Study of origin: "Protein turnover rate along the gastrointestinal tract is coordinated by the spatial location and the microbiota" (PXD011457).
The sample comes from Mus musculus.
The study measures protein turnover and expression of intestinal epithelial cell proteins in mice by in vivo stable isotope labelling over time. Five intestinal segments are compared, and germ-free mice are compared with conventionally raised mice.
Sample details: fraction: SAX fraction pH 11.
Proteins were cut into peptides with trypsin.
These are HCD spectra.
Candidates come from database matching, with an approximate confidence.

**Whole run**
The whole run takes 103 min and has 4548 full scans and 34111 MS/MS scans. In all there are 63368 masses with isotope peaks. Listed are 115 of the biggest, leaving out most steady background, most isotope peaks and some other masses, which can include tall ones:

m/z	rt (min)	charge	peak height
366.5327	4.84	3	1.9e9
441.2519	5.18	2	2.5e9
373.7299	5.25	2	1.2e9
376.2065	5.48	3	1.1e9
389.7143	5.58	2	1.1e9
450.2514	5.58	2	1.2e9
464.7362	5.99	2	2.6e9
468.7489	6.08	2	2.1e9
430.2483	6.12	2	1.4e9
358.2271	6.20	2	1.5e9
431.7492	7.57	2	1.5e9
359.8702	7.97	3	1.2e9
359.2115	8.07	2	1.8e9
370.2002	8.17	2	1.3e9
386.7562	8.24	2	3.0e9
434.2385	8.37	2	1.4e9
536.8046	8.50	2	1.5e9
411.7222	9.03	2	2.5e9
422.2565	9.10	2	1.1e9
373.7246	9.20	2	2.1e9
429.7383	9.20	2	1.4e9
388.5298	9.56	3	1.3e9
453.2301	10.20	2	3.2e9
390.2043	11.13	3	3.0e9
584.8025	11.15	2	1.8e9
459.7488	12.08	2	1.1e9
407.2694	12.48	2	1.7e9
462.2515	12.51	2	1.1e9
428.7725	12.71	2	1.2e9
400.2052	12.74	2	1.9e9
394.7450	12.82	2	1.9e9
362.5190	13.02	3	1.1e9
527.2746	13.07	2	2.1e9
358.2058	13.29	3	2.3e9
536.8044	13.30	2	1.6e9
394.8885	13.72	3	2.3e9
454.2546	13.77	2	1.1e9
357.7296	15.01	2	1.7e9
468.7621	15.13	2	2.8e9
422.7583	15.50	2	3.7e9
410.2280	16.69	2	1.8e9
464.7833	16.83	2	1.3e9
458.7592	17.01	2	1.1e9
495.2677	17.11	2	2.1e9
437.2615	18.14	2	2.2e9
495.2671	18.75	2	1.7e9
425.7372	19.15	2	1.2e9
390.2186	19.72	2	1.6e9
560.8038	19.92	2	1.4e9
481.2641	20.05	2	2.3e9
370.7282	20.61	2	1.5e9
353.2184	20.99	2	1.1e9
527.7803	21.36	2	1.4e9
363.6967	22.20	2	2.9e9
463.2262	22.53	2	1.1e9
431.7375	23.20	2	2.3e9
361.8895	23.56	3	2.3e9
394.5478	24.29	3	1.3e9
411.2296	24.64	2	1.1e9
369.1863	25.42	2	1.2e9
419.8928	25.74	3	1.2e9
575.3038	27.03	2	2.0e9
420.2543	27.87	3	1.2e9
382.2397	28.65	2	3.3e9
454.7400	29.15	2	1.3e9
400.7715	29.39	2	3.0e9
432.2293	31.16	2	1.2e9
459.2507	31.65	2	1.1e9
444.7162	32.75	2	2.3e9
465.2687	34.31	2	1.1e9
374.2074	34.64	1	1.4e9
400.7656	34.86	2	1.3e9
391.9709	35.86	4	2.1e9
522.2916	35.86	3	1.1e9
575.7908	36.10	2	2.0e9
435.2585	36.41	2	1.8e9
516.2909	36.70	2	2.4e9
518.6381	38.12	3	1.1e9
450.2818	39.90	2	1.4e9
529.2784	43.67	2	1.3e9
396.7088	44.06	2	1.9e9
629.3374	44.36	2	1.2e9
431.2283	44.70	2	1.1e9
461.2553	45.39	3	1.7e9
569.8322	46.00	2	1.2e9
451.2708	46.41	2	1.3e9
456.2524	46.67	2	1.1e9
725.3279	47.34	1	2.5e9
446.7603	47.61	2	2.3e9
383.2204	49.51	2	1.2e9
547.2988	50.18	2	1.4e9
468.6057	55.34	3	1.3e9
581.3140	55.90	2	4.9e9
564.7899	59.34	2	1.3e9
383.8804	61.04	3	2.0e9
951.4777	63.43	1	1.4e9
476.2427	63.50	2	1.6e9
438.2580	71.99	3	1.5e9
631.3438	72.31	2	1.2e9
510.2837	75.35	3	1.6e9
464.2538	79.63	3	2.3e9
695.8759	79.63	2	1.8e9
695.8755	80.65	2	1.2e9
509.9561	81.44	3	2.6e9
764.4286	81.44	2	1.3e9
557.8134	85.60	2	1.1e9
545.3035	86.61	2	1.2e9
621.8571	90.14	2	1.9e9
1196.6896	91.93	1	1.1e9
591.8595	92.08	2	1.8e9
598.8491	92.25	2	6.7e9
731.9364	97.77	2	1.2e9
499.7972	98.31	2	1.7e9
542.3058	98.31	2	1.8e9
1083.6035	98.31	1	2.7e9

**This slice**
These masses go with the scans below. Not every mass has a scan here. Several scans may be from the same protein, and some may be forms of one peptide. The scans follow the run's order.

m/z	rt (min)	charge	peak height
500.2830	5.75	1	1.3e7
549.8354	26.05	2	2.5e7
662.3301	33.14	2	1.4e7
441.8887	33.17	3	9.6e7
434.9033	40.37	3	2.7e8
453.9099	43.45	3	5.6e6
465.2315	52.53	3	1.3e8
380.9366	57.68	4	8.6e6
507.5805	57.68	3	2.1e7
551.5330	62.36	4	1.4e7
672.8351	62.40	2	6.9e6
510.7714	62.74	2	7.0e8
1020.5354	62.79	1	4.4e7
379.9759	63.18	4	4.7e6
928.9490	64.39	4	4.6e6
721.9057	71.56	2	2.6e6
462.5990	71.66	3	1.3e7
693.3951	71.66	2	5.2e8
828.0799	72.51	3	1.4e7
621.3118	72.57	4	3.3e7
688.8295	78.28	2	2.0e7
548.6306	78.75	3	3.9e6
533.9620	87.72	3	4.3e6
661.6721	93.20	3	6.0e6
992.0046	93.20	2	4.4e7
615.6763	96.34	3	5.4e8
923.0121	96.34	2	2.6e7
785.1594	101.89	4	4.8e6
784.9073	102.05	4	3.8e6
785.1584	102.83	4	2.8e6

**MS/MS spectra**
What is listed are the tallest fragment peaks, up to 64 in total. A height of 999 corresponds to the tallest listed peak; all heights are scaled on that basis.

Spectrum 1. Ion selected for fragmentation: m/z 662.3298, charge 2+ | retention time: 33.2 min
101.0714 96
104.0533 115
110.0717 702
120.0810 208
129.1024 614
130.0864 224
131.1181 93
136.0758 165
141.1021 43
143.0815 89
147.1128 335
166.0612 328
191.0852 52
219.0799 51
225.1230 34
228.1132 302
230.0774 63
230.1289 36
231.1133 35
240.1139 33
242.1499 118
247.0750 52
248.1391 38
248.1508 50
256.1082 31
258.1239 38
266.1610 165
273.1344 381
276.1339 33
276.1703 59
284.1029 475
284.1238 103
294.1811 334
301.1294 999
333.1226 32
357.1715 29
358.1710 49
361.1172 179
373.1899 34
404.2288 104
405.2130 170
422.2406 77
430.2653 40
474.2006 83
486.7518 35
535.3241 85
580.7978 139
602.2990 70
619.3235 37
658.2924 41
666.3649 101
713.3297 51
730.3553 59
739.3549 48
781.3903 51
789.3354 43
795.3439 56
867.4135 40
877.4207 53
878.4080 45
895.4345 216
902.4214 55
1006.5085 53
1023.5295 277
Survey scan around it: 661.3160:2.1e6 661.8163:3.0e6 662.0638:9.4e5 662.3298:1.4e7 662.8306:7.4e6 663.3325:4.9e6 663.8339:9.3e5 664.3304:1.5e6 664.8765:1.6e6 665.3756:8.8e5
Peak assignments: 147.1128: y1; 294.1811: y2; 422.2406: y3; 535.3241: y4; 666.3649: y5; 781.3903: y6; 895.4345: y7; 1023.5295: y8; 580.7978: y9++; 301.1294: b2; 658.2924: b5; 789.3354: b6; 902.4214: b7; 129.1024: y1-H2O; 130.0864: y1-NH3; 276.1703: y2-H2O; 404.2288: y3-H2O; 405.2130: y3-NH3; 877.4207: y7-H2O; 878.4080: y7-NH3; 1006.5085: y8-NH3; 273.1344: a2; 219.0799: internal-DM-CO; 230.0774: internal-ND; 242.1499: internal-LQ; 247.0750: internal-DM; 248.1391: internal-QF-CO; 266.1610: internal-HK; 276.1339: internal-QF; 358.1710: internal-KND; 361.1172: internal-NDM; 373.1899: internal-MLQ; 474.2006: internal-NDML; 101.0714: immonium Q; 104.0533: immonium M; 110.0717: immonium H; 120.0810: immonium F; 136.0758: immonium Y
Putative peptide: YHKNDMLQFK
Conf.: 0.99
From: Sucrase-isomaltase, intestinal (Sis, F8VQM5)

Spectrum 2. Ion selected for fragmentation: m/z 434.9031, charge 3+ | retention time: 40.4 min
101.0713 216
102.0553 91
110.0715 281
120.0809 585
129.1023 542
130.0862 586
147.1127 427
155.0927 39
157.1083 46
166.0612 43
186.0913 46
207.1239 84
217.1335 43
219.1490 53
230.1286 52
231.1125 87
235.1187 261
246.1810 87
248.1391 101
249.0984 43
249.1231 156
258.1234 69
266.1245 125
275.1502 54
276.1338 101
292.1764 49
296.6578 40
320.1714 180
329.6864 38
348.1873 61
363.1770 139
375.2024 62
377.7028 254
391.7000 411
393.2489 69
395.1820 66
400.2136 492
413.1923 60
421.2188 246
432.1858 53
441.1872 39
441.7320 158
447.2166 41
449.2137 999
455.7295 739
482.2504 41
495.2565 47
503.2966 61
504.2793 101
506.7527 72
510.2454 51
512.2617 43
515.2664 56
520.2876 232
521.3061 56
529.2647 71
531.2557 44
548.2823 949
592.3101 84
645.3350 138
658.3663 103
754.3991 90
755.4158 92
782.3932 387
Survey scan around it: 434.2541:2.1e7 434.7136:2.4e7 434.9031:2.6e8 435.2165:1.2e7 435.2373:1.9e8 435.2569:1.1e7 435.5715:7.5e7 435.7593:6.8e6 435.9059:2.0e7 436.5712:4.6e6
Peak assignments: 147.1127: y1; 246.1810: y2; 393.2489: y3; 521.3061: y4; 658.3663: y5; 329.6864: y5++; 755.4158: y6; 320.1714: b2; 449.2137: b3; 548.2823: b4; 645.3350: b5; 782.3932: b6; 391.7000: b6++; 455.7295: b7++; 529.2647: b8++; 129.1023: y1-H2O; 130.0862: y1-NH3; 503.2966: y4-H2O; 504.2793: y4-NH3; 432.1858: b3-NH3; 531.2557: b4-NH3; 447.2166: b7-NH3++; 292.1764: a2; 421.2188: a3; 520.2876: a4; 754.3991: a6; 207.1239: internal-PH-CO; 235.1187: internal-PH; 248.1391: internal-QF-CO; 266.1245: internal-HQ; 276.1338: internal-QF; 363.1770: internal-PHQ; 375.2024: internal-QFV; 413.1923: internal-HQF; 510.2454: internal-PHQF; 512.2617: internal-HQFV; 101.0713: immonium Q; 102.0553: immonium E; 110.0715: immonium H; 120.0809: immonium F
Putative peptide: RYEVPHQFVK
Conf.: 0.99
From: Sucrase-isomaltase, intestinal (Sis, F8VQM5)

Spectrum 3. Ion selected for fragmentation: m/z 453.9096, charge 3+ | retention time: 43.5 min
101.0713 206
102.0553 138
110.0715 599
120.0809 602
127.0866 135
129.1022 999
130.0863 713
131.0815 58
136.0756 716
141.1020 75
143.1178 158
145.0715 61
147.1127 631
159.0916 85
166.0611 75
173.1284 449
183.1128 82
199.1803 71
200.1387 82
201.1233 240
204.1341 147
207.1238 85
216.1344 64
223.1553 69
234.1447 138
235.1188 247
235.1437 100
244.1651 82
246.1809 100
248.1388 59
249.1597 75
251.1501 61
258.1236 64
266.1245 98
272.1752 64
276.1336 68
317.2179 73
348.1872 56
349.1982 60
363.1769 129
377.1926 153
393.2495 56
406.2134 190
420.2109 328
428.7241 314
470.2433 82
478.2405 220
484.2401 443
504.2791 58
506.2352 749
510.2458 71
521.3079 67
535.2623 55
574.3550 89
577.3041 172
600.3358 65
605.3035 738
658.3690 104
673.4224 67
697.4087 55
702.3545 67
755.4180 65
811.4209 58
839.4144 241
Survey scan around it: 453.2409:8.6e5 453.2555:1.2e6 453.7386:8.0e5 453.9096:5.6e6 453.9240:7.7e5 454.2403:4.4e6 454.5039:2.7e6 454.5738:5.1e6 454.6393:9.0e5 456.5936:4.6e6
Against scan 2, the neutral mass is about 57.02 Da heavier. Recurring here: scan 2's y1, y2, y3, y4, y5 and y6. Shifted by that mass: scan 2's b2 to 377.1926, b3 to 506.2352, b4 to 605.3035, b5 to 702.3545, b6 to 839.4144.
Peak assignments: 147.1127: y1; 246.1809: y2; 393.2495: y3; 521.3079: y4; 658.3690: y5; 755.4180: y6; 377.1926: b2; 506.2352: b3; 605.3035: b4; 702.3545: b5; 839.4144: b6; 420.2109: b6++; 484.2401: b7++; 129.1022: y1-H2O; 130.0863: y1-NH3; 504.2791: y4-NH3; 349.1982: a2; 478.2405: a3; 811.4209: a6; 207.1238: internal-PH-CO; 235.1188: internal-PH; 248.1388: internal-QF-CO; 266.1245: internal-HQ; 276.1336: internal-QF; 363.1769: internal-PHQ; 510.2458: internal-PHQF; 101.0713: immonium Q; 102.0553: immonium E; 110.0715: immonium H; 120.0809: immonium F; 136.0756: immonium Y
Putative peptide: (+57.02)-RYEVPHQFVK
Conf.: 0.70
Other candidates: something else (0.30)
From: Sucrase-isomaltase, intestinal (Sis, F8VQM5), if the peptide is right

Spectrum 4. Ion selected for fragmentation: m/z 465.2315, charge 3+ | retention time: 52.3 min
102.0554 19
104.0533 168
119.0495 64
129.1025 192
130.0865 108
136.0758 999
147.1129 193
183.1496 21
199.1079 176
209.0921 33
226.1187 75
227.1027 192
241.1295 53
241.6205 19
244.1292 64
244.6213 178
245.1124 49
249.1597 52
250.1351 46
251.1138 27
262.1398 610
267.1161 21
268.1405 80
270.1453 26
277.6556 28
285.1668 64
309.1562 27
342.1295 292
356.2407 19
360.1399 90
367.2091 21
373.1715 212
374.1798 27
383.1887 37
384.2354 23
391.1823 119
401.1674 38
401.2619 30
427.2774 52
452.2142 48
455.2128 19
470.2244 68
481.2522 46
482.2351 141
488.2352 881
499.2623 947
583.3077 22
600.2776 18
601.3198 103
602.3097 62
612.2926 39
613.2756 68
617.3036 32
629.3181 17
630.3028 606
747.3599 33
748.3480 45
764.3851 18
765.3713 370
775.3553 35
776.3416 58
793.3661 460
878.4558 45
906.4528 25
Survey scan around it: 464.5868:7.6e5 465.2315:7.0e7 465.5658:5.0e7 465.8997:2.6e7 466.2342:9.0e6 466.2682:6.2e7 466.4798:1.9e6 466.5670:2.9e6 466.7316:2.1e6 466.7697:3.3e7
Peak assignments: 147.1129: y1; 262.1398: y2; 391.1823: y3; 488.2352: y4; 244.6213: y4++; 601.3198: y5; 764.3851: y6; 285.1668: b2; 384.2354: b3; 499.2623: b4; 250.1351: b4++; 630.3028: b5; 793.3661: b6; 906.4528: b7; 129.1025: y1-H2O; 130.0865: y1-NH3; 244.1292: y2-H2O; 245.1124: y2-NH3; 373.1715: y3-H2O; 470.2244: y4-H2O; 583.3077: y5-H2O; 747.3599: y6-NH3; 374.1798: y6-NH3++; 268.1405: b2-NH3; 367.2091: b3-NH3; 481.2522: b4-H2O; 482.2351: b4-NH3; 241.1295: b4-H2O++; 241.6205: b4-NH3++; 612.2926: b5-H2O; 613.2756: b5-NH3; 775.3553: b6-H2O; 776.3416: b6-NH3; 356.2407: a3; 602.3097: a5; 765.3713: a6; 878.4558: a7; 199.1079: internal-PE-CO; 209.0921: internal-PE-H2O; 227.1027: internal-PE; 342.1295: internal-PED; 455.2128: internal-LPED; 102.0554: immonium E; 104.0533: immonium M; 136.0758: immonium Y
Putative peptide: QRVDMYLPEDK
Conf.: 0.99
From: Sucrase-isomaltase, intestinal (Sis, F8VQM5)

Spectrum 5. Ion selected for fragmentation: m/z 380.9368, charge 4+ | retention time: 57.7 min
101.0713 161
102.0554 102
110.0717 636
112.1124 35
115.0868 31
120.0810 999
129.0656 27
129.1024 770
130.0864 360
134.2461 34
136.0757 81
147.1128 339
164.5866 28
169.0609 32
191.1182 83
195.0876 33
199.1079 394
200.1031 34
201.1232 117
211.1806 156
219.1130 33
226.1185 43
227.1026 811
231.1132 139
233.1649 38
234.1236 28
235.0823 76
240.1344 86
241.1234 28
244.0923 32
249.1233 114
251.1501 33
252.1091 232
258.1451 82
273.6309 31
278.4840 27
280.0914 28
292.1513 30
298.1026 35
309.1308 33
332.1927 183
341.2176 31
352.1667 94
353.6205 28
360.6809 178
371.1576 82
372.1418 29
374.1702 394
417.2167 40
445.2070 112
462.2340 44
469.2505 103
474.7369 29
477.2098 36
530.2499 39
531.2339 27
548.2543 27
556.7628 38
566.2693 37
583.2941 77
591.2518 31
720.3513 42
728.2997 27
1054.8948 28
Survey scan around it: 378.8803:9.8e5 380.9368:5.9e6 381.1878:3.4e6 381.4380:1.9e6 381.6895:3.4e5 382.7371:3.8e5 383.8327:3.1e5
Peak assignments: 147.1128: y1; 332.1927: y3; 469.2505: y4; 583.2941: y5; 292.1513: y5++; 720.3513: y6; 360.6809: y6++; 278.4840: y7+++; 474.7369: y8++; 227.1026: b2; 374.1702: b3; 445.2070: b4; 129.1024: y1-H2O; 130.0864: y1-NH3; 258.1451: y2-NH3; 566.2693: y5-NH3; 352.1667: y6-NH3++; 530.2499: y9-NH3++; 199.1079: a2; 191.1182: internal-FA-CO; 195.0876: internal-HG; 200.1031: internal-AQ; 219.1130: internal-FA; 244.0923: internal-QD; 251.1501: internal-LH; 252.1091: internal-HN; 309.1308: internal-NHG; 101.0713: immonium Q; 102.0554: immonium E; 110.0717: immonium H; 120.0810: immonium F
Putative peptide: PEFAQDLHNHGQK
Conf.: 0.99
From: Sucrase-isomaltase, intestinal (Sis, F8VQM5)

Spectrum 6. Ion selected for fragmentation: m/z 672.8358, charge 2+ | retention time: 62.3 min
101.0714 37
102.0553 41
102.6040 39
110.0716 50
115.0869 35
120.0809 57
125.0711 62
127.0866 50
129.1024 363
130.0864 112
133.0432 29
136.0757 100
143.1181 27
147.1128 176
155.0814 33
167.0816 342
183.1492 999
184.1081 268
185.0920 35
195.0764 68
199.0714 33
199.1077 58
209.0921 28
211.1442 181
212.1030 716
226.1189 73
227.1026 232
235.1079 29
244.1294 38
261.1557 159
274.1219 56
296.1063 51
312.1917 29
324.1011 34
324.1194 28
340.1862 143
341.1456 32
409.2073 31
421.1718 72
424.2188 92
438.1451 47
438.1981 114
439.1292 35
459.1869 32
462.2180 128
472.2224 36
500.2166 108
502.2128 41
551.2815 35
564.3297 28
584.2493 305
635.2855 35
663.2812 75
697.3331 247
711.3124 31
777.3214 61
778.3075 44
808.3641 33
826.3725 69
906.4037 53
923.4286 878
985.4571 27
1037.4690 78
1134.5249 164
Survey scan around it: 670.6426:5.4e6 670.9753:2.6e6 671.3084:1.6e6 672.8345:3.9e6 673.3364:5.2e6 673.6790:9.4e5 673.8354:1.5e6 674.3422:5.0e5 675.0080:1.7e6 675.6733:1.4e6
Peak assignments: 147.1128: y1; 261.1557: y2; 424.2188: y3; 584.2493: y4; 697.3331: y5; 826.3725: y6; 923.4286: y7; 462.2180: y7++; 1037.4690: y8; 1134.5249: y9; 211.1442: b2; 129.1024: y1-H2O; 130.0864: y1-NH3; 244.1294: y2-NH3; 808.3641: y6-H2O; 906.4037: y7-NH3; 183.1492: a2; 184.1081: internal-PN-CO; 199.1077: internal-PE-CO; 209.0921: internal-PE-H2O; 212.1030: internal-PN; 227.1026: internal-PE; 274.1219: internal-IC(+57.02); 296.1063: internal-C(+57.02)Y-CO; 324.1011: internal-C(+57.02)Y; 340.1862: internal-PEI; 341.1456: internal-NPE; 438.1451: internal-C(+57.02)YN; 438.1981: internal-PNPE; 500.2166: internal-PEIC(+57.02); 551.2815: internal-PNPEI; 663.2812: internal-PEIC(+57.02)Y; 711.3124: internal-PNPEIC(+57.02); 777.3214: internal-PEIC(+57.02)YN; 102.0553: immonium E; 133.0432: immonium C(cam); 136.0757: immonium Y
Putative peptide: PIPNPEIC(+57.02)YNK
Conf.: 0.99
From: Aldehyde dehydrogenase X, mitochondrial (Aldh1b1, Q9CZS1)

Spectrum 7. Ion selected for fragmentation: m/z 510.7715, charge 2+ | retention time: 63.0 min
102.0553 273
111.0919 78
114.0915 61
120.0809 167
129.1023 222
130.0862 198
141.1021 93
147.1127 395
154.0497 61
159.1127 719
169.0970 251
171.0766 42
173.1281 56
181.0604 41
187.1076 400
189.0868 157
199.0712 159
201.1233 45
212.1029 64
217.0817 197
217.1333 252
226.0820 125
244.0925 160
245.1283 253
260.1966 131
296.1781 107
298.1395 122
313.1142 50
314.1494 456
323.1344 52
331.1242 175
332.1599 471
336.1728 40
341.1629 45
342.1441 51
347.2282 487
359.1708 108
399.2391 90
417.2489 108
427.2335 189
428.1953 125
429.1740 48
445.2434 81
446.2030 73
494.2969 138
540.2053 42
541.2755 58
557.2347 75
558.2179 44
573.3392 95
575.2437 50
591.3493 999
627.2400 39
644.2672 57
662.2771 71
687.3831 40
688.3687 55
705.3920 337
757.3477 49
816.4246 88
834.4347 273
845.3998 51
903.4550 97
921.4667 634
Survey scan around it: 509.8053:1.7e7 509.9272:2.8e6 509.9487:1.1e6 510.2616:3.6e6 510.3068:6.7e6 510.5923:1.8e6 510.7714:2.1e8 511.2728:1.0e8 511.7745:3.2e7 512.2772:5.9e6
Peak assignments: 147.1127: y1; 260.1966: y2; 347.2282: y3; 494.2969: y4; 591.3493: y5; 296.1781: y5++; 705.3920: y6; 834.4347: y7; 921.4667: y8; 187.1076: b2; 129.1023: y1-H2O; 130.0862: y1-NH3; 573.3392: y5-H2O; 687.3831: y6-H2O; 688.3687: y6-NH3; 816.4246: y7-H2O; 903.4550: y8-H2O; 169.0970: b2-H2O; 298.1395: b3-H2O; 159.1127: a2; 173.1281: internal-SI-CO; 189.0868: internal-SE-CO; 199.0712: internal-SE-H2O; 201.1233: internal-SI; 212.1029: internal-NP; 217.0817: internal-SE; 217.1333: internal-PF-CO; 226.0820: internal-EN-H2O; 244.0925: internal-EN; 245.1283: internal-PF; 313.1142: internal-SEN-H2O; 314.1494: internal-PFS-H2O; 331.1242: internal-SEN; 332.1599: internal-PFS; 359.1708: internal-NPF; 445.2434: internal-PFSI; 446.2030: internal-NPFS; 102.0553: immonium E; 120.0809: immonium F
Putative peptide: VSENPFSIK
Conf.: 0.99
From: Sucrase-isomaltase, intestinal (Sis, F8VQM5)

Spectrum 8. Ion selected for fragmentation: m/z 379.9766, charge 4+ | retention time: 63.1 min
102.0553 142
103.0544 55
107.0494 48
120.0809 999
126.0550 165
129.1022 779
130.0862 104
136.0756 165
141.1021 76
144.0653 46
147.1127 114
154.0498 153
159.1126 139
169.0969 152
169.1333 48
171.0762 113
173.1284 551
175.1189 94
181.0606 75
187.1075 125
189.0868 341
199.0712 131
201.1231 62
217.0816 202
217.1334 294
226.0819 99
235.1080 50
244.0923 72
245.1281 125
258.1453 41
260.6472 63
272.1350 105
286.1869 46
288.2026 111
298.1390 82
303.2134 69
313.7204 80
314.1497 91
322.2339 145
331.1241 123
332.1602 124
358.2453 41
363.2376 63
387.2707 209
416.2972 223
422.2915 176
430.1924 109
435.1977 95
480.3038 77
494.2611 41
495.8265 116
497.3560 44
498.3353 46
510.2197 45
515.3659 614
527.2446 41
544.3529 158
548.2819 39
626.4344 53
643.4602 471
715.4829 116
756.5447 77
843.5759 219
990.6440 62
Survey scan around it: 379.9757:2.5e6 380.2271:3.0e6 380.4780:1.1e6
Compared with scan 7, this peptide measures about 496.35 Da heavier. The peaks in common include that scan's b2 and y1. Shifted by that mass, divided by the ion's charge: scan 7's y2 to 756.5447 (y6 here), y3 to 843.5759 (y7 here), y4 to 990.6440 (y8 here), y5++ to 544.3529 (y9++ here).
Peak assignments: 147.1127: y1; 303.2134: y2; 416.2972: y3; 515.3659: y4; 643.4602: y5; 322.2339: y5++; 756.5447: y6; 843.5759: y7; 422.2915: y7++; 990.6440: y8; 495.8265: y8++; 544.3529: y9++; 363.2376: y9+++; 187.1075: b2; 430.1924: b4; 527.2446: b5; 129.1022: y1-H2O; 130.0862: y1-NH3; 286.1869: y2-NH3; 497.3560: y4-H2O; 498.3353: y4-NH3; 626.4344: y5-NH3; 313.7204: y5-NH3++; 169.0969: b2-H2O; 298.1390: b3-H2O; 510.2197: b5-NH3; 159.1126: a2; 173.1284: internal-SI-CO; 189.0868: internal-SE-CO; 199.0712: internal-SE-H2O; 201.1231: internal-SI; 217.0816: internal-SE; 217.1334: internal-PF-CO; 226.0819: internal-EN-H2O; 235.1080: internal-FS; 244.0923: internal-EN; 245.1281: internal-PF; 314.1497: internal-PFS-H2O; 331.1241: internal-SEN; 332.1602: internal-PFS; 102.0553: immonium E; 120.0809: immonium F
Putative peptide: VSENPFSIKVIRK
Conf.: 0.99
From: Sucrase-isomaltase, intestinal (Sis, F8VQM5)

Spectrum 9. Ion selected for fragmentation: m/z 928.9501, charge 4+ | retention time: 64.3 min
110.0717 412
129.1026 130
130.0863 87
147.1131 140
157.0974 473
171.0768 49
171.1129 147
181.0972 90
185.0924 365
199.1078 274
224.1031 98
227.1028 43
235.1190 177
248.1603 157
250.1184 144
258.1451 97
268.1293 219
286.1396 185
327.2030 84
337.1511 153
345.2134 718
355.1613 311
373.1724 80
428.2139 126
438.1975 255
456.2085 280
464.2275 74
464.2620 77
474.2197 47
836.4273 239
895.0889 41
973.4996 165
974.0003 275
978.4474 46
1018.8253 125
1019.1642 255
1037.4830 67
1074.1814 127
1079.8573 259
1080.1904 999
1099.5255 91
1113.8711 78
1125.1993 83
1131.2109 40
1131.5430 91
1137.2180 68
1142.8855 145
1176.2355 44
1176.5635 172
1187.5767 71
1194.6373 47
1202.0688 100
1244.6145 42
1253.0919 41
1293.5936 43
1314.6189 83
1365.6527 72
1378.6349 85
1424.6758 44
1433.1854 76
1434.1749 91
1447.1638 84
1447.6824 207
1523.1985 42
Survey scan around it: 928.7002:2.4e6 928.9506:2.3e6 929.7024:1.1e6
Peak assignments: 147.1131: y1; 248.1603: y2; 345.2134: y3; 836.4273: y7; 973.4996: y16++; 1079.8573: y28+++; 1176.2355: y31+++; 185.0924: b2; 286.1396: b3; 373.1724: b4; 474.2197: b5; 129.1026: y1-H2O; 130.0863: y1-NH3; 327.2030: y3-H2O; 464.2620: y4-H2O; 268.1293: b3-H2O; 355.1613: b4-H2O; 456.2085: b5-H2O; 157.0974: a2; 258.1451: a3; 171.1129: internal-PT-CO; 181.0972: internal-PT-H2O; 199.1078: internal-PT; 227.1028: internal-PE; 235.1190: internal-HP; 464.2275: internal-QHPT; 110.0717: immonium H; 974.0003: y16++ isotope; 1080.1904: y28+++ isotope; 1176.5635: y31+++ isotope
Putative peptide: SPTSTPSPGRC(+57.02)PPEQGEPLNERINC(+57.02)IPEQHPTK with an M+2 precursor
Conf.: 0.90
From: Sucrase-isomaltase, intestinal (Sis, F8VQM5)

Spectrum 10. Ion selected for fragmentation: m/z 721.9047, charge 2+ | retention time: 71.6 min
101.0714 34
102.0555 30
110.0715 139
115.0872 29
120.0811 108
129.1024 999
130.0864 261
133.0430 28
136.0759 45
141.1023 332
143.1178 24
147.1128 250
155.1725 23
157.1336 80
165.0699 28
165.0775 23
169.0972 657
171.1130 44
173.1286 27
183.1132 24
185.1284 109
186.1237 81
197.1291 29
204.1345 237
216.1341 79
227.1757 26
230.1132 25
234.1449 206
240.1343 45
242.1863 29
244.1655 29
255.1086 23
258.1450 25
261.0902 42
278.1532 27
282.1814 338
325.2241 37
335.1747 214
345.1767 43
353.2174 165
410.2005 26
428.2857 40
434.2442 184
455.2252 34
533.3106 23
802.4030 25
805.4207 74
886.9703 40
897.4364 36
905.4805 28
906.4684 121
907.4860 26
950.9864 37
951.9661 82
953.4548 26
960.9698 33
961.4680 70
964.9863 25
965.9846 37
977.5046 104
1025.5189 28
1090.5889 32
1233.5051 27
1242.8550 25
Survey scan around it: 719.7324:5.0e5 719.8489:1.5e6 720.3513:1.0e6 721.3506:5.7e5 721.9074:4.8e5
Peak assignments: 147.1128: y1; 335.1747: y2; 434.2442: y3; 533.3106: y4; 805.4207: y7; 906.4684: y8; 977.5046: y9; 1090.5889: y10; 185.1284: b2; 282.1814: b3; 353.2174: b4; 129.1024: y1-H2O; 130.0864: y1-NH3; 157.1336: a2; 325.2241: a4; 230.1132: internal-ATG; 240.1343: internal-APA
Putative peptide: LAPALATGNTVVM(+57.02)K
Conf.: 0.45
Other candidates: LAPALATGNTVVMK(+57.02) (0.30); something else (0.25)
These differ only in where the modification sits.
From: Aldehyde dehydrogenase X, mitochondrial (Aldh1b1, Q9CZS1), if the peptide is right

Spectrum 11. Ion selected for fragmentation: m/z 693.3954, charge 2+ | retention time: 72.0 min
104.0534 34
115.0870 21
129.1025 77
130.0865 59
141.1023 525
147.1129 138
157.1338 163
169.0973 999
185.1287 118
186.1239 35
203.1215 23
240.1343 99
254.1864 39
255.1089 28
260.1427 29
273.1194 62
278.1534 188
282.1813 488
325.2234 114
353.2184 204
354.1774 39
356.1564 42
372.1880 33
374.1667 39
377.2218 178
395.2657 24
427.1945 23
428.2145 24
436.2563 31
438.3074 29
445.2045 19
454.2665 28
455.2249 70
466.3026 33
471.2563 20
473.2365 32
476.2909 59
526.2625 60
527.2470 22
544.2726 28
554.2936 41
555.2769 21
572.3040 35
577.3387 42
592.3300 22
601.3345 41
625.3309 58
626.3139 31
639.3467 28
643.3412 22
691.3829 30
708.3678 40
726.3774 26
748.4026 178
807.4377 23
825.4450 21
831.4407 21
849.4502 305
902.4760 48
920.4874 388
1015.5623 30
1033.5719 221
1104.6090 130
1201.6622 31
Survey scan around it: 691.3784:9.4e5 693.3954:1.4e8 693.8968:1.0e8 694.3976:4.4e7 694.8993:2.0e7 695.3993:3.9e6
Peak assignments: 147.1129: y1; 278.1534: y2; 377.2218: y3; 476.2909: y4; 577.3387: y5; 691.3829: y6; 748.4026: y7; 849.4502: y8; 920.4874: y9; 1033.5719: y10; 1104.6090: y11; 1201.6622: y12; 601.3345: y12++; 185.1287: b2; 282.1813: b3; 353.2184: b4; 466.3026: b5; 129.1025: y1-H2O; 130.0865: y1-NH3; 260.1427: y2-H2O; 831.4407: y8-H2O; 902.4760: y9-H2O; 1015.5623: y10-H2O; 592.3300: y12-H2O++; 157.1338: a2; 254.1864: a3; 325.2234: a4; 438.3074: a5; 141.1023: internal-AP-CO; 169.0973: internal-AP; 240.1343: internal-APA; 255.1089: internal-TGN-H2O; 273.1194: internal-TGN; 372.1880: internal-GNTV; 374.1667: internal-TGNT; 454.2665: internal-PALAT; 104.0534: immonium M
Putative peptide: LAPALATGNTVVMK
Conf.: 0.99
From: Aldehyde dehydrogenase X, mitochondrial (Aldh1b1, Q9CZS1)

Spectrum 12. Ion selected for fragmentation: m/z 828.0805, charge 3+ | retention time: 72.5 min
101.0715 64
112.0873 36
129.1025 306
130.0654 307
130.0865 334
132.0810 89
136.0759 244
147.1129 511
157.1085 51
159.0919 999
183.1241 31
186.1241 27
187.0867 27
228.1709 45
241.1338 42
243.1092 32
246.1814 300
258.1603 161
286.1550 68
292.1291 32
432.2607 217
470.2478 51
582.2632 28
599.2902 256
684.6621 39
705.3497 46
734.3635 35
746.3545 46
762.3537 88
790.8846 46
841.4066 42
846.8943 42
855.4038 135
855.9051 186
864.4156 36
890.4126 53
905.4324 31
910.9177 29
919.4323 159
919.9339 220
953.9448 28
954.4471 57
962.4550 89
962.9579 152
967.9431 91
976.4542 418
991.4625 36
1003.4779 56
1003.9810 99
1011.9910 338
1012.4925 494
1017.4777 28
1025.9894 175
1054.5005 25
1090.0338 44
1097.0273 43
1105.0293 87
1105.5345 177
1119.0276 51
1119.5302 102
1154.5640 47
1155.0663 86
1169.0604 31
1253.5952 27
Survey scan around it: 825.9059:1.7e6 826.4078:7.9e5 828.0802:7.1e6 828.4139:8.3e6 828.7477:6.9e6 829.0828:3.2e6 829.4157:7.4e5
Peak assignments: 147.1129: y1; 246.1814: y2; 432.2607: y3; 470.2478: b5; 599.2902: b6; 762.3537: b7; 890.4126: b8; 991.4625: b9; 1253.5952: b11; 705.3497: b12++; 790.8846: b14++; 855.4038: b15++; 919.4323: b16++; 976.4542: b17++; 1025.9894: b18++; 1119.0276: b19++; 129.1025: y1-H2O; 130.0865: y1-NH3; 228.1709: y2-H2O; 1119.5302: y19-NH3++; 1154.5640: y20-H2O++; 582.2632: b6-NH3; 846.8943: b15-NH3++; 910.9177: b16-NH3++; 967.9431: b17-NH3++; 1017.4777: b18-NH3++; 734.3635: a7; 243.1092: internal-QN; 258.1603: internal-VW-CO; 286.1550: internal-VW; 292.1291: internal-YQ; 101.0715: immonium Q; 112.0873: immonium R-NH3; 136.0759: immonium Y; 159.0919: immonium W; 855.9051: b15++ isotope; 919.9339: b16++ isotope; 1155.0663: y20-H2O++ isotope
Putative peptide: RANGAEYQTYVRGNEQNVWVK
Conf.: 0.99
From: Sucrase-isomaltase, intestinal (Sis, F8VQM5)

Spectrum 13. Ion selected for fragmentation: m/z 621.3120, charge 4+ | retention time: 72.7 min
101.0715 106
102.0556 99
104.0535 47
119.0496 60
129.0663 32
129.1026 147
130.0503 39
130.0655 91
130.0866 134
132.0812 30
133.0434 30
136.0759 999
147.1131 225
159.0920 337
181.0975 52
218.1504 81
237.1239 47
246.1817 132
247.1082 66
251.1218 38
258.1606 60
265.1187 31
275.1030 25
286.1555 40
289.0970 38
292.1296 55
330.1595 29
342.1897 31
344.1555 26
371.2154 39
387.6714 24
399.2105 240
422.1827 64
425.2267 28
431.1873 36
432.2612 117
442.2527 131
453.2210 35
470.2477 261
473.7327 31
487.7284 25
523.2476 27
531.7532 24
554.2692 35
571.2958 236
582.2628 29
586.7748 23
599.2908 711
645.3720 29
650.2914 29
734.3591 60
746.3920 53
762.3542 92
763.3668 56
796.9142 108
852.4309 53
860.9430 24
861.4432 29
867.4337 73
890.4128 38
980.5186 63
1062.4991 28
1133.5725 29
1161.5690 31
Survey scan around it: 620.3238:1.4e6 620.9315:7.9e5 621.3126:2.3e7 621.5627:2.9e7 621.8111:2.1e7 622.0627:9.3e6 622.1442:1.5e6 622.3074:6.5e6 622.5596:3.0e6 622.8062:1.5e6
The same neutral mass as scan 12, in a different charge state and at about the same time. The peaks in common include scan 12's b5, b6, b7, b8, y1, y2 and y3.
Peak assignments: 147.1131: y1; 246.1817: y2; 432.2612: y3; 645.3720: y5; 746.3920: y12++; 796.9142: y13++; 860.9430: y14++; 342.1897: b3; 399.2105: b4; 470.2477: b5; 599.2908: b6; 762.3542: b7; 890.4128: b8; 129.1026: y1-H2O; 130.0866: y1-NH3; 852.4309: y14-NH3++; 453.2210: b5-NH3; 582.2628: b6-NH3; 371.2154: a4; 442.2527: a5; 571.2958: a6; 734.3591: a7; 129.0663: internal-GA; 237.1239: internal-TY-CO; 247.1082: internal-TY-H2O; 258.1606: internal-VW-CO; 265.1187: internal-TY; 286.1555: internal-VW; 292.1296: internal-YQ; 101.0715: immonium Q; 102.0556: immonium E; 136.0759: immonium Y; 159.0920: immonium W; 861.4432: y14++ isotope
Putative peptide: RANGAEYQTYVRGNEQNVWVK
Conf.: 0.99
From: Sucrase-isomaltase, intestinal (Sis, F8VQM5)

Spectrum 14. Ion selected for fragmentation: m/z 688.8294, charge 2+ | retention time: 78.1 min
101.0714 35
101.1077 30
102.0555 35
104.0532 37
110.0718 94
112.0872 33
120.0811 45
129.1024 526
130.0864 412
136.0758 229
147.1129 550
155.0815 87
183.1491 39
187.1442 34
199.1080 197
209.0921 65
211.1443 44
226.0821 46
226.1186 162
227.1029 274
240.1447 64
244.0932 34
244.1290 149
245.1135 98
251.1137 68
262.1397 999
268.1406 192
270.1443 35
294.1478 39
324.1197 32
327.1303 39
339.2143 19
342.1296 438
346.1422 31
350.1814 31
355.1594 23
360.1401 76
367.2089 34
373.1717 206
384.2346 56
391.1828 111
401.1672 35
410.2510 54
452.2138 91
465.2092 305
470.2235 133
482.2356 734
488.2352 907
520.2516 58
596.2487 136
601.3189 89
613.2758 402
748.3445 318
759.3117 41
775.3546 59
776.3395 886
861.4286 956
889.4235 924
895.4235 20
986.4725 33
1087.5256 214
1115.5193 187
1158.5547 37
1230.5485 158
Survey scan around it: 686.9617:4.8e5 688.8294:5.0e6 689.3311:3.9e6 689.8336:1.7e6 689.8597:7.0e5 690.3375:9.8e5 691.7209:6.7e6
Relative to scan 4, the neutral mass is about 17.03 Da lighter. Shared peaks include that scan's y1, y2, y3, y4 and y5. Shifted by that mass: that scan's b2 to 268.1406, b3 to 367.2089, b4 to 482.2356, b5 to 613.2758, b6 to 776.3395.
Peak assignments: 147.1129: y1; 262.1397: y2; 391.1828: y3; 488.2352: y4; 601.3189: y5; 895.4235: y7; 268.1406: b2; 367.2089: b3; 482.2356: b4; 613.2758: b5; 776.3395: b6; 889.4235: b7; 986.4725: b8; 1115.5193: b9; 1230.5485: b10; 129.1024: y1-H2O; 130.0864: y1-NH3; 244.1290: y2-H2O; 245.1135: y2-NH3; 373.1717: y3-H2O; 470.2235: y4-H2O; 251.1137: b2-NH3; 350.1814: b3-NH3; 465.2092: b4-NH3; 596.2487: b5-NH3; 759.3117: b6-NH3; 240.1447: a2; 339.2143: a3; 748.3445: a6; 861.4286: a7; 1087.5256: a9; 183.1491: internal-LP-CO; 199.1080: internal-PE-CO; 209.0921: internal-PE-H2O; 211.1443: internal-LP; 227.1029: internal-PE; 324.1197: internal-PED-H2O; 342.1296: internal-PED; 346.1422: internal-VDM; 101.0714: immonium Q; 101.1077: immonium K; 102.0555: immonium E; 104.0532: immonium M; 112.0872: immonium R-NH3; 136.0758: immonium Y
Putative peptide: (-17.03)-QRVDMYLPEDK
Conf.: 0.99
From: Sucrase-isomaltase, intestinal (Sis, F8VQM5)

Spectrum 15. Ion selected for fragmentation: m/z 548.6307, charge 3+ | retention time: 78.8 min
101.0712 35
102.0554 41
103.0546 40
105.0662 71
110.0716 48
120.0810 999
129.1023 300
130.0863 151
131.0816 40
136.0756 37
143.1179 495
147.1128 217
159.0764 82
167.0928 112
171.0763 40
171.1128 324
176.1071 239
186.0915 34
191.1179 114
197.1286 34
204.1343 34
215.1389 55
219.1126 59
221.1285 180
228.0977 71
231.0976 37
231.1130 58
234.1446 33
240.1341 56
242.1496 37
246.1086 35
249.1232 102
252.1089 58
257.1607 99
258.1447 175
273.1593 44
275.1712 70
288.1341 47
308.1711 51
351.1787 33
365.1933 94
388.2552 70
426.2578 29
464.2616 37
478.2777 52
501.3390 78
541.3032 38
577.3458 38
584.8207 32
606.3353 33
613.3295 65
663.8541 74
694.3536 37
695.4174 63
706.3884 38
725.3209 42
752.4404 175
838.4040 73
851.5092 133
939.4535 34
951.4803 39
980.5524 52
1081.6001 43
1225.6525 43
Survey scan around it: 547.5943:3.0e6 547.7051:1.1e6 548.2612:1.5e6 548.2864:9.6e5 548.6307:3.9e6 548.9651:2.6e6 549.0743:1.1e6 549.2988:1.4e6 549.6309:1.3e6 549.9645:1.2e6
Peak assignments: 147.1128: y1; 275.1712: y2; 388.2552: y3; 501.3390: y4; 695.4174: y5; 752.4404: y6; 851.5092: y7; 426.2578: y7++; 980.5524: y8; 1081.6001: y9; 541.3032: y9++; 584.8207: y10++; 1225.6525: y11; 613.3295: y11++; 663.8541: y12++; 171.1128: b2; 129.1023: y1-H2O; 130.0863: y1-NH3; 257.1607: y2-H2O; 258.1447: y2-NH3; 143.1179: a2; 131.0816: internal-TG-CO; 159.0764: internal-TG; 191.1179: internal-AF-CO; 219.1126: internal-AF; 221.1285: internal-FT-CO; 228.0977: internal-TGS-H2O; 231.0976: internal-TE; 231.1130: internal-FT-H2O; 242.1496: internal-IQ; 246.1086: internal-TGS; 249.1232: internal-FT; 252.1089: internal-GH(+57.02); 308.1711: internal-H(+57.02)L; 351.1787: internal-VGH(+57.02); 365.1933: internal-GH(+57.02)L; 464.2616: internal-VGH(+57.02)L; 478.2777: internal-GH(+57.02)LI; 101.0712: immonium Q; 102.0554: immonium E; 110.0716: immonium H; 120.0810: immonium F
Putative peptide: VAFTGSTEVGH(+57.02)LIQK
Conf.: 0.90
From: Aldehyde dehydrogenase X, mitochondrial (Aldh1b1, Q9CZS1)

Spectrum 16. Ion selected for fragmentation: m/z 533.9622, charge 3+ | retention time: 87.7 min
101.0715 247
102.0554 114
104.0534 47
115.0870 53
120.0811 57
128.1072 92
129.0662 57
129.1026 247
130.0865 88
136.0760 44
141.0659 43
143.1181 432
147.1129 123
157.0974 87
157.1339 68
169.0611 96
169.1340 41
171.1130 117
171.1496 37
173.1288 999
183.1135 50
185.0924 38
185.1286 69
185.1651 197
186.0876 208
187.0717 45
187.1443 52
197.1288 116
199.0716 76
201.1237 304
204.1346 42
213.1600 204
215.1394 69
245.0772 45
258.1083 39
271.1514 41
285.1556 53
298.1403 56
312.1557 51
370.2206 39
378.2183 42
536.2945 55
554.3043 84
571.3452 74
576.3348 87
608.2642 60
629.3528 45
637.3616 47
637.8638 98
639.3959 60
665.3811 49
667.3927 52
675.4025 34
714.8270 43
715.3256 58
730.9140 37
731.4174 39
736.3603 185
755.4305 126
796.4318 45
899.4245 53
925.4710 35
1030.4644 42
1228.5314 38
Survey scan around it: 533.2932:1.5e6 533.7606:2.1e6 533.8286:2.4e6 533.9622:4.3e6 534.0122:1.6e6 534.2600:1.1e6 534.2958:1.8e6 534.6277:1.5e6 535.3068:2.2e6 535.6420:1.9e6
Peak assignments: 147.1129: y1; 576.3348: y5; 675.4025: y6; 271.1514: b2; 370.2206: b3; 554.3043: b5; 667.3927: b6; 796.4318: b7; 925.4710: b8; 129.1026: y1-H2O; 130.0865: y1-NH3; 536.2945: b5-H2O; 639.3959: a6; 101.0715: immonium Q; 102.0554: immonium E
Putative peptide: NRVPSLEEVSQTLK
Conf.: 0.90
From: Potassium channel TASK2 (Kcnk5, Q9JK62)

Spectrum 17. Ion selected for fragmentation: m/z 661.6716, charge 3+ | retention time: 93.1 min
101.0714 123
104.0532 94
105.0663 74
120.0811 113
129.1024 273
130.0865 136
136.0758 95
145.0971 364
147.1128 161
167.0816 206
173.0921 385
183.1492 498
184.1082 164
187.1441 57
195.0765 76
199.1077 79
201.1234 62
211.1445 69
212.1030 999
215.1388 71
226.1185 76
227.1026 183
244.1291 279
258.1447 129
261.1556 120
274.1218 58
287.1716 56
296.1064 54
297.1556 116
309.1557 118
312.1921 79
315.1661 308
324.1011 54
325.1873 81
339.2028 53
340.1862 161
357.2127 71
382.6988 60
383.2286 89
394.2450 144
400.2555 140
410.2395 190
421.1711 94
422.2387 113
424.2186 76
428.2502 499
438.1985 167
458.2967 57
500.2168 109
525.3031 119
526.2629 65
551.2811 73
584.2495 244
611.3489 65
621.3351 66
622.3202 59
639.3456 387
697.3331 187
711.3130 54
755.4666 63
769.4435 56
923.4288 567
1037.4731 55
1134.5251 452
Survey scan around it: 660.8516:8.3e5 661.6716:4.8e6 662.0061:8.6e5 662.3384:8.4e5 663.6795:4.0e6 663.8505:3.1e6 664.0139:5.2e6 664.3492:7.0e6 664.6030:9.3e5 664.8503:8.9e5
Against scan 6, this peptide measures about 638.34 Da heavier. Recurring here: scan 6's y1, y2, y3, y4, y5, y7, y8 and y9.
Peak assignments: 147.1128: y1; 261.1556: y2; 424.2186: y3; 584.2495: y4; 697.3331: y5; 923.4288: y7; 1037.4731: y8; 1134.5251: y9; 173.0921: b2; 244.1291: b3; 315.1661: b4; 428.2502: b5; 525.3031: b6; 639.3456: b7; 129.1024: y1-H2O; 130.0865: y1-NH3; 226.1185: b3-H2O; 297.1556: b4-H2O; 410.2395: b5-H2O; 621.3351: b7-H2O; 622.3202: b7-NH3; 145.0971: a2; 287.1716: a4; 400.2555: a5; 611.3489: a7; 183.1492: internal-LP-CO; 184.1082: internal-PN-CO; 199.1077: internal-PE-CO; 211.1445: internal-LP; 212.1030: internal-PN; 227.1026: internal-PE; 274.1218: internal-IC(+57.02); 296.1064: internal-C(+57.02)Y-CO; 309.1557: internal-PNP; 324.1011: internal-C(+57.02)Y; 325.1873: internal-LPN; 340.1862: internal-PEI; 422.2387: internal-LPNP; 438.1985: internal-PNPE; 500.2168: internal-PEIC(+57.02); 551.2811: internal-PNPEI; 711.3130: internal-PNPEIC(+57.02); 136.0758: immonium Y
Putative peptide: TAAALPNPIPNPEIC(+57.02)YNK
Conf.: 0.99
From: Aldehyde dehydrogenase X, mitochondrial (Aldh1b1, Q9CZS1)

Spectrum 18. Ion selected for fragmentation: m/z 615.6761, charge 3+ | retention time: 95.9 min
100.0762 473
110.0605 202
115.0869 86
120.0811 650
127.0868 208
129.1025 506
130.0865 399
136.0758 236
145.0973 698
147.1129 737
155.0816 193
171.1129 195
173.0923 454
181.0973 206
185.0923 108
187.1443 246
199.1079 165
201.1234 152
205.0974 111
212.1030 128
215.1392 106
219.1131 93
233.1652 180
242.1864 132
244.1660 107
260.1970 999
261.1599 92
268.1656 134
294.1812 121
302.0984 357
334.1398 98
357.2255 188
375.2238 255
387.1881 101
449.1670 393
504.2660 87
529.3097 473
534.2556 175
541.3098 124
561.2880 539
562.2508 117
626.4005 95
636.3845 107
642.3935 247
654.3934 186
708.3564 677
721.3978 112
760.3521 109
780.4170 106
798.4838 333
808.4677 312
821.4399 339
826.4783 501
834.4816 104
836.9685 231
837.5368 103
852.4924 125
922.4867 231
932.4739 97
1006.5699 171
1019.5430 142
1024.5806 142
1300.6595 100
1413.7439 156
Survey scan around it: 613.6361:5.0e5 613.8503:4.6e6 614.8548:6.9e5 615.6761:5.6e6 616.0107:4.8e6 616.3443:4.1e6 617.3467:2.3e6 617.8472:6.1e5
Peak assignments: 147.1129: y1; 260.1970: y2; 375.2238: y3; 504.2660: y4; 561.2880: y5; 708.3564: y6; 821.4399: y7; 922.4867: y8; 1019.5430: y9; 836.9685: y15++; 173.0923: b2; 529.3097: b5; 642.3935: b6; 826.4783: b8; 1024.5806: b10; 129.1025: y1-H2O; 130.0865: y1-NH3; 242.1864: y2-H2O; 155.0816: b2-H2O; 268.1656: b3-H2O; 808.4677: b8-H2O; 1006.5699: b10-H2O; 145.0973: a2; 798.4838: a8; 171.1129: internal-PT-CO; 181.0973: internal-PT-H2O; 185.0923: internal-PS; 187.1443: internal-TL-CO; 199.1079: internal-PT; 201.1234: internal-LS; 205.0974: internal-FG; 215.1392: internal-TL; 233.1652: internal-LF-CO; 261.1599: internal-LF; 302.0984: internal-GED; 334.1398: internal-FGE; 357.2255: internal-LSR; 449.1670: internal-FGED; 120.0811: immonium F
Putative peptide: ATLSRIPSPTLFGEDIK
Conf.: 0.99
From: Sucrase-isomaltase, intestinal (Sis, F8VQM5)

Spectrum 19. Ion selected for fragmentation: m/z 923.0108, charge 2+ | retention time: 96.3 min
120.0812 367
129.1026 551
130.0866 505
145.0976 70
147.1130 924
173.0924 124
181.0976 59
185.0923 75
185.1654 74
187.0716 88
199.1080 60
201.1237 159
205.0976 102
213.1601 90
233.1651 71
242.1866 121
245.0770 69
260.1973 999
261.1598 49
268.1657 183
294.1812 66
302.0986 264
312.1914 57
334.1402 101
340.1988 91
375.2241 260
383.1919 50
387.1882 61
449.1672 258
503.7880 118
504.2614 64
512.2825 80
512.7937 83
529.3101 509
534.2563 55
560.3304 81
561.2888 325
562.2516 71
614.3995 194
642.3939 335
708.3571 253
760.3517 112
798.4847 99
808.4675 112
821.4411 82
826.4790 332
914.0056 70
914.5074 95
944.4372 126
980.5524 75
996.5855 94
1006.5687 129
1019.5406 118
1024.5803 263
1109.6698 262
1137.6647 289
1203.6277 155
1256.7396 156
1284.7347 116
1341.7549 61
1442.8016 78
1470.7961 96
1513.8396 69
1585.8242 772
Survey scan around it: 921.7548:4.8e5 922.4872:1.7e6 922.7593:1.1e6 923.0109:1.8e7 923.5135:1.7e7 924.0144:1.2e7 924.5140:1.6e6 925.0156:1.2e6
Same neutral mass as scan 18, in a different charge state and at about the same time. Shared peaks include that scan's b10, y1, y2, y3, y5, y6, y7 and y9.
Peak assignments: 147.1130: y1; 260.1973: y2; 375.2241: y3; 561.2888: y5; 708.3571: y6; 821.4411: y7; 1019.5406: y9; 1203.6277: y11; 173.0924: b2; 529.3101: b5; 642.3939: b6; 826.4790: b8; 1024.5803: b10; 512.7937: b10++; 1137.6647: b11; 1284.7347: b12; 1341.7549: b13; 1470.7961: b14; 1585.8242: b15; 129.1026: y1-H2O; 130.0866: y1-NH3; 242.1866: y2-H2O; 268.1657: b3-H2O; 512.2825: b5-NH3; 808.4675: b8-H2O; 1006.5687: b10-H2O; 503.7880: b10-H2O++; 560.3304: b11-H2O++; 145.0976: a2; 614.3995: a6; 798.4847: a8; 996.5855: a10; 1109.6698: a11; 1256.7396: a12; 1442.8016: a14; 914.0056: precursor-H2O++; 181.0976: internal-PT-H2O; 185.0923: internal-PS; 187.0716: internal-GE; 199.1080: internal-PT; 201.1237: internal-LS; 205.0976: internal-FG; 233.1651: internal-LF-CO; 245.0770: internal-ED; 261.1598: internal-LF; 294.1812: internal-PTL-H2O; 302.0986: internal-GED; 312.1914: internal-PTL; 334.1402: internal-FGE; 383.1919: internal-PSPT; 449.1672: internal-FGED; 120.0812: immonium F; 914.5074: precursor-H2O++ isotope
Putative peptide: ATLSRIPSPTLFGEDIK
Conf.: 0.99
From: Sucrase-isomaltase, intestinal (Sis, F8VQM5)

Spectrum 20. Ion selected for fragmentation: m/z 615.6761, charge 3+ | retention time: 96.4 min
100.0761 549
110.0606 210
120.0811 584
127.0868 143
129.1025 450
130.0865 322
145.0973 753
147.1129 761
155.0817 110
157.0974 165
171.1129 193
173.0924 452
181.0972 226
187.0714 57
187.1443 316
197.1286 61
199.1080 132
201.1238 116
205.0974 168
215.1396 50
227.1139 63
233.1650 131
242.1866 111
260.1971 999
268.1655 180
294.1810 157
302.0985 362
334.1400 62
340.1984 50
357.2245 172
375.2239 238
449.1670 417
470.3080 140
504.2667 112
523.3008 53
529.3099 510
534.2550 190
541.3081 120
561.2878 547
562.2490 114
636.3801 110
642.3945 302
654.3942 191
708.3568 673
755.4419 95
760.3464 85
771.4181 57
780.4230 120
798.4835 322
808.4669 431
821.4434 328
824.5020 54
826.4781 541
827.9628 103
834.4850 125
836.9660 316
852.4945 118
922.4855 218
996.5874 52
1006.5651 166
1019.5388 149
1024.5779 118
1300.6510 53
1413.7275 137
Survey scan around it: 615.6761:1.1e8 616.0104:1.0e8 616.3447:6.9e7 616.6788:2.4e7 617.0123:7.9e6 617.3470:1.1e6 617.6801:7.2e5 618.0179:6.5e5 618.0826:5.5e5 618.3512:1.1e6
The same precursor as scan 18. Shared peaks include that scan's y3, y4, y5, y6, y7, y8, y9 and y15++.
Peak assignments: 147.1129: y1; 260.1971: y2; 375.2239: y3; 504.2667: y4; 561.2878: y5; 708.3568: y6; 821.4434: y7; 922.4855: y8; 1019.5388: y9; 780.4230: y14++; 836.9660: y15++; 173.0924: b2; 529.3099: b5; 642.3945: b6; 826.4781: b8; 1024.5779: b10; 129.1025: y1-H2O; 130.0865: y1-NH3; 242.1866: y2-H2O; 771.4181: y14-H2O++; 827.9628: y15-H2O++; 155.0817: b2-H2O; 268.1655: b3-H2O; 808.4669: b8-H2O; 1006.5651: b10-H2O; 145.0973: a2; 798.4835: a8; 996.5874: a10; 171.1129: internal-PT-CO; 181.0972: internal-PT-H2O; 187.0714: internal-GE; 187.1443: internal-TL-CO; 197.1286: internal-TL-H2O; 199.1080: internal-PT; 201.1238: internal-LS; 205.0974: internal-FG; 215.1396: internal-TL; 302.0985: internal-GED; 334.1400: internal-FGE; 357.2245: internal-LSR; 449.1670: internal-FGED; 470.3080: internal-LSRI; 120.0811: immonium F
Putative peptide: ATLSRIPSPTLFGEDIK
Conf.: 0.99
From: Sucrase-isomaltase, intestinal (Sis, F8VQM5)

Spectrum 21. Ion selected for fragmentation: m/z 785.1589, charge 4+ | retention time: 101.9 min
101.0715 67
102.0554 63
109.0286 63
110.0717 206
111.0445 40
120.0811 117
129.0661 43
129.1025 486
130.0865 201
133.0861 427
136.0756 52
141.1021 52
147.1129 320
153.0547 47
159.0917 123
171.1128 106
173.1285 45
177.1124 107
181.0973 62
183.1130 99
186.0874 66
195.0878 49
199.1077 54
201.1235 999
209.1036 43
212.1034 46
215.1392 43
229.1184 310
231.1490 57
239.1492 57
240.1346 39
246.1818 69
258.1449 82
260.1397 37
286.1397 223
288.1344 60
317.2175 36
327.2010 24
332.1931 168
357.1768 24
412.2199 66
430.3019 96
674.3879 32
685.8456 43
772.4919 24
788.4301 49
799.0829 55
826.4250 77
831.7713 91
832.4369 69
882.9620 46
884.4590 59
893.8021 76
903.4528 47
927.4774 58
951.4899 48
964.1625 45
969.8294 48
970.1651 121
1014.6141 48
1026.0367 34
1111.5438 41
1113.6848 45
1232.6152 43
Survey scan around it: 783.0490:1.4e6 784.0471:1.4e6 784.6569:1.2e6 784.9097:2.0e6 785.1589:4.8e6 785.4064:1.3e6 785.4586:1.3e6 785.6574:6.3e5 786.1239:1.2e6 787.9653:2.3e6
Peak assignments: 147.1129: y1; 246.1818: y2; 317.2175: y3; 430.3019: y4; 826.4250: y16++; 882.9620: y17++; 1232.6152: y24++; 970.1651: y28+++; 674.3879: b6; 903.4528: b26+++; 129.1025: y1-H2O; 130.0865: y1-NH3; 286.1397: internal-GEV; 357.1768: internal-PTTG; 102.0554: immonium E; 110.0717: immonium H; 120.0811: immonium F
Putative peptide: KTFPTVN(+0.98)PTTGEVIGHVAEGDRADVDLAVK
Conf.: 0.15
Other candidates: KTFPTVNPTTGEVIGHVAEGDRADVDLAVK with an M+1 precursor (0.10); something else (0.75)
Deamidation and a 13C precursor both add about 1 Da.
From: Aldehyde dehydrogenase X, mitochondrial (Aldh1b1, Q9CZS1), if the peptide is right

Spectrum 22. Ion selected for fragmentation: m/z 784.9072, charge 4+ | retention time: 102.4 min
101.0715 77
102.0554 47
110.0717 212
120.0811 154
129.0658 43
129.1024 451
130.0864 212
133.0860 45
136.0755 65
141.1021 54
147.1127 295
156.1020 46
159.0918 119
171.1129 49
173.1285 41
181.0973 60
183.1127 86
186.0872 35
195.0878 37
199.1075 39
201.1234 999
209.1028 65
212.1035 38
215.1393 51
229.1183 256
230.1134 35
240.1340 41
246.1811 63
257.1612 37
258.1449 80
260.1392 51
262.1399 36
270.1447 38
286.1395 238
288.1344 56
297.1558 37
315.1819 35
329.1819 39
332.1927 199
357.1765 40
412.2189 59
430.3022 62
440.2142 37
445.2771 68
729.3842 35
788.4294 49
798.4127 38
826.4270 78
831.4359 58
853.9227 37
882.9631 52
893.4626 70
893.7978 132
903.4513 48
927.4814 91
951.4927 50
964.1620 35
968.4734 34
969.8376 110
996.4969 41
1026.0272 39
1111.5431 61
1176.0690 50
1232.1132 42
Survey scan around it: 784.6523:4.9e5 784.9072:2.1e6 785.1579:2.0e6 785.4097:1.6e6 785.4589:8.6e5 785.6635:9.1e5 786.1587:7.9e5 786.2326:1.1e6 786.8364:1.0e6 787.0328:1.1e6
Peak assignments: 147.1127: y1; 332.1927: y3; 445.2771: y4; 798.4127: y21+++; 831.4359: y22+++; 893.4626: y23+++; 969.8376: y26+++; 229.1183: b2; 286.1395: b3; 357.1765: b4; 129.1024: y1-H2O; 130.0864: y1-NH3; 257.1612: y2-H2O; 440.2142: b5-H2O; 201.1234: a2; 258.1449: a3; 329.1819: a4; 129.0658: internal-GA; 171.1129: internal-LG; 186.0872: internal-GQ; 195.0878: internal-GH; 212.1035: internal-GAT-H2O; 230.1134: internal-GAT; 260.1392: internal-TW-CO; 288.1344: internal-TW; 101.0715: immonium Q; 102.0554: immonium E; 110.0717: immonium H; 120.0811: immonium F; 159.0918: immonium W; 893.7978: y23+++ isotope
Putative peptide: DLGATWVVLGHSERRHVFGESDELIGQK with an M+1 precursor
Conf.: 0.90

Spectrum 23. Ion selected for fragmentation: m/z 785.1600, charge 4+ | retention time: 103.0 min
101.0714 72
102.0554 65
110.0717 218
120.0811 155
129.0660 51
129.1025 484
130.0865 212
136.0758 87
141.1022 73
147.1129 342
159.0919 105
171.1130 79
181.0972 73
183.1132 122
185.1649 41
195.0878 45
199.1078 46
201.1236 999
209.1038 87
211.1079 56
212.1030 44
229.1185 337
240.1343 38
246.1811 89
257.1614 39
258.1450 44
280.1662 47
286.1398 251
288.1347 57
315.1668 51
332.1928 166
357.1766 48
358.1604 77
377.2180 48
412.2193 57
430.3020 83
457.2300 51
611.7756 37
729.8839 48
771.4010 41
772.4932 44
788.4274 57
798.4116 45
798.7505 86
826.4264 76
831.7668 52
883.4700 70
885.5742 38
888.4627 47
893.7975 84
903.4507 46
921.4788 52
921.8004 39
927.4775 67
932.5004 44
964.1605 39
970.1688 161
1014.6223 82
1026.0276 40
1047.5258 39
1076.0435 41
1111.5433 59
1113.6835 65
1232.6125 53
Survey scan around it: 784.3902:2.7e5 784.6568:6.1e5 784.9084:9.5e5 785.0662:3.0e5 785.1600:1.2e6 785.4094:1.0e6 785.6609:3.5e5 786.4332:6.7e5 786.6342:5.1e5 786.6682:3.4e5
Peak assignments: 147.1129: y1; 246.1811: y2; 430.3020: y4; 826.4264: y16++; 932.5004: y18++; 888.4627: y26+++; 377.2180: b3; 788.4274: b7; 1076.0435: b21++; 129.1025: y1-H2O; 130.0865: y1-NH3; 771.4010: b7-NH3; 286.1398: internal-GEV; 315.1668: internal-TVN; 357.1766: internal-PTTG; 412.2193: internal-PTVN; 102.0554: immonium E; 110.0717: immonium H; 120.0811: immonium F
Putative peptide: KTFPTVNPTTGEVIGHVAEGDRADVDLAVK with an M+1 precursor
Conf.: 0.25
Other candidates: KTFPTVN(+0.98)PTTGEVIGHVAEGDRADVDLAVK (0.10); something else (0.65)
Deamidation and a 13C precursor both add about 1 Da.
From: Aldehyde dehydrogenase X, mitochondrial (Aldh1b1, Q9CZS1), if the peptide is right

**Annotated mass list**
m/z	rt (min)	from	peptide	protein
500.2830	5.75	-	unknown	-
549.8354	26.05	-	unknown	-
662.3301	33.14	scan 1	YHKNDMLQFK	Sis
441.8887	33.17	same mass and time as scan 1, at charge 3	YHKNDMLQFK	Sis
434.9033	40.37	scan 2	RYEVPHQFVK	Sis
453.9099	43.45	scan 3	(+57.02)-RYEVPHQFVK (uncertain)	Sis, if the peptide is right
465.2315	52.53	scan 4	QRVDMYLPEDK	Sis
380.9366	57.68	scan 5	PEFAQDLHNHGQK	Sis
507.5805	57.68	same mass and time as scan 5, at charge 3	PEFAQDLHNHGQK	Sis
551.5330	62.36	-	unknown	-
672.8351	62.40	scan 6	PIPNPEIC(+57.02)YNK	Aldh1b1
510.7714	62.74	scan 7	VSENPFSIK	Sis
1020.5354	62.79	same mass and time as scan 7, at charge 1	VSENPFSIK	Sis
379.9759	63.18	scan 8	VSENPFSIKVIRK	Sis
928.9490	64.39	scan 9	SPTSTPSPGRC(+57.02)PPEQGEPLNERINC(+57.02)IPEQHPTK with an M+2 precursor	Sis
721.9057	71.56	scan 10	LAPALATGNTVVM(+57.02)K (only a guess)	Aldh1b1, if the peptide is right
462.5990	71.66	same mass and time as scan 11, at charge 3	LAPALATGNTVVMK	Aldh1b1
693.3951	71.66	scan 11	LAPALATGNTVVMK	Aldh1b1
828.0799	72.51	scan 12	RANGAEYQTYVRGNEQNVWVK	Sis
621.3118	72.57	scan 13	RANGAEYQTYVRGNEQNVWVK	Sis
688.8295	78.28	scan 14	(-17.03)-QRVDMYLPEDK	Sis
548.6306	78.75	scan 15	VAFTGSTEVGH(+57.02)LIQK	Aldh1b1
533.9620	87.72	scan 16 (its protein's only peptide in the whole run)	NRVPSLEEVSQTLK	Kcnk5 (rests on one peptide)
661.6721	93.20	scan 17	TAAALPNPIPNPEIC(+57.02)YNK	Aldh1b1
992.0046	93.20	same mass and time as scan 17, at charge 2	TAAALPNPIPNPEIC(+57.02)YNK	Aldh1b1
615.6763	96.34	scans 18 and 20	ATLSRIPSPTLFGEDIK	Sis
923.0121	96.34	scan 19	ATLSRIPSPTLFGEDIK	Sis
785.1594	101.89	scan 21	KTFPTVN(+0.98)PTTGEVIGHVAEGDRADVDLAVK (only a guess)	Aldh1b1, if the peptide is right
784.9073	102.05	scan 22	DLGATWVVLGHSERRHVFGESDELIGQK with an M+1 precursor	-
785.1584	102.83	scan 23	KTFPTVNPTTGEVIGHVAEGDRADVDLAVK with an M+1 precursor (only a guess)	Aldh1b1, if the peptide is right

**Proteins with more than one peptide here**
- Scans 1, 2, 4, 5, 7, 8, 9, 12, 13, 14, 18, 19 and 20: 9 peptides of Sucrase-isomaltase, intestinal (Sis, F8VQM5). These scans cover residues 43-75, 118-134, 159-168, 184-196, 399-411, 425-445, 766-776 and 1015-1024 of its 1818 residues. Scan 3 may belong here too.
- Scans 6, 11, 15 and 17: 4 peptides of Aldehyde dehydrogenase X, mitochondrial (Aldh1b1, Q9CZS1). These scans cover residues 23-40, 198-211 and 260-274 of its 519 residues. Scans 10, 21 and 23 may belong here too.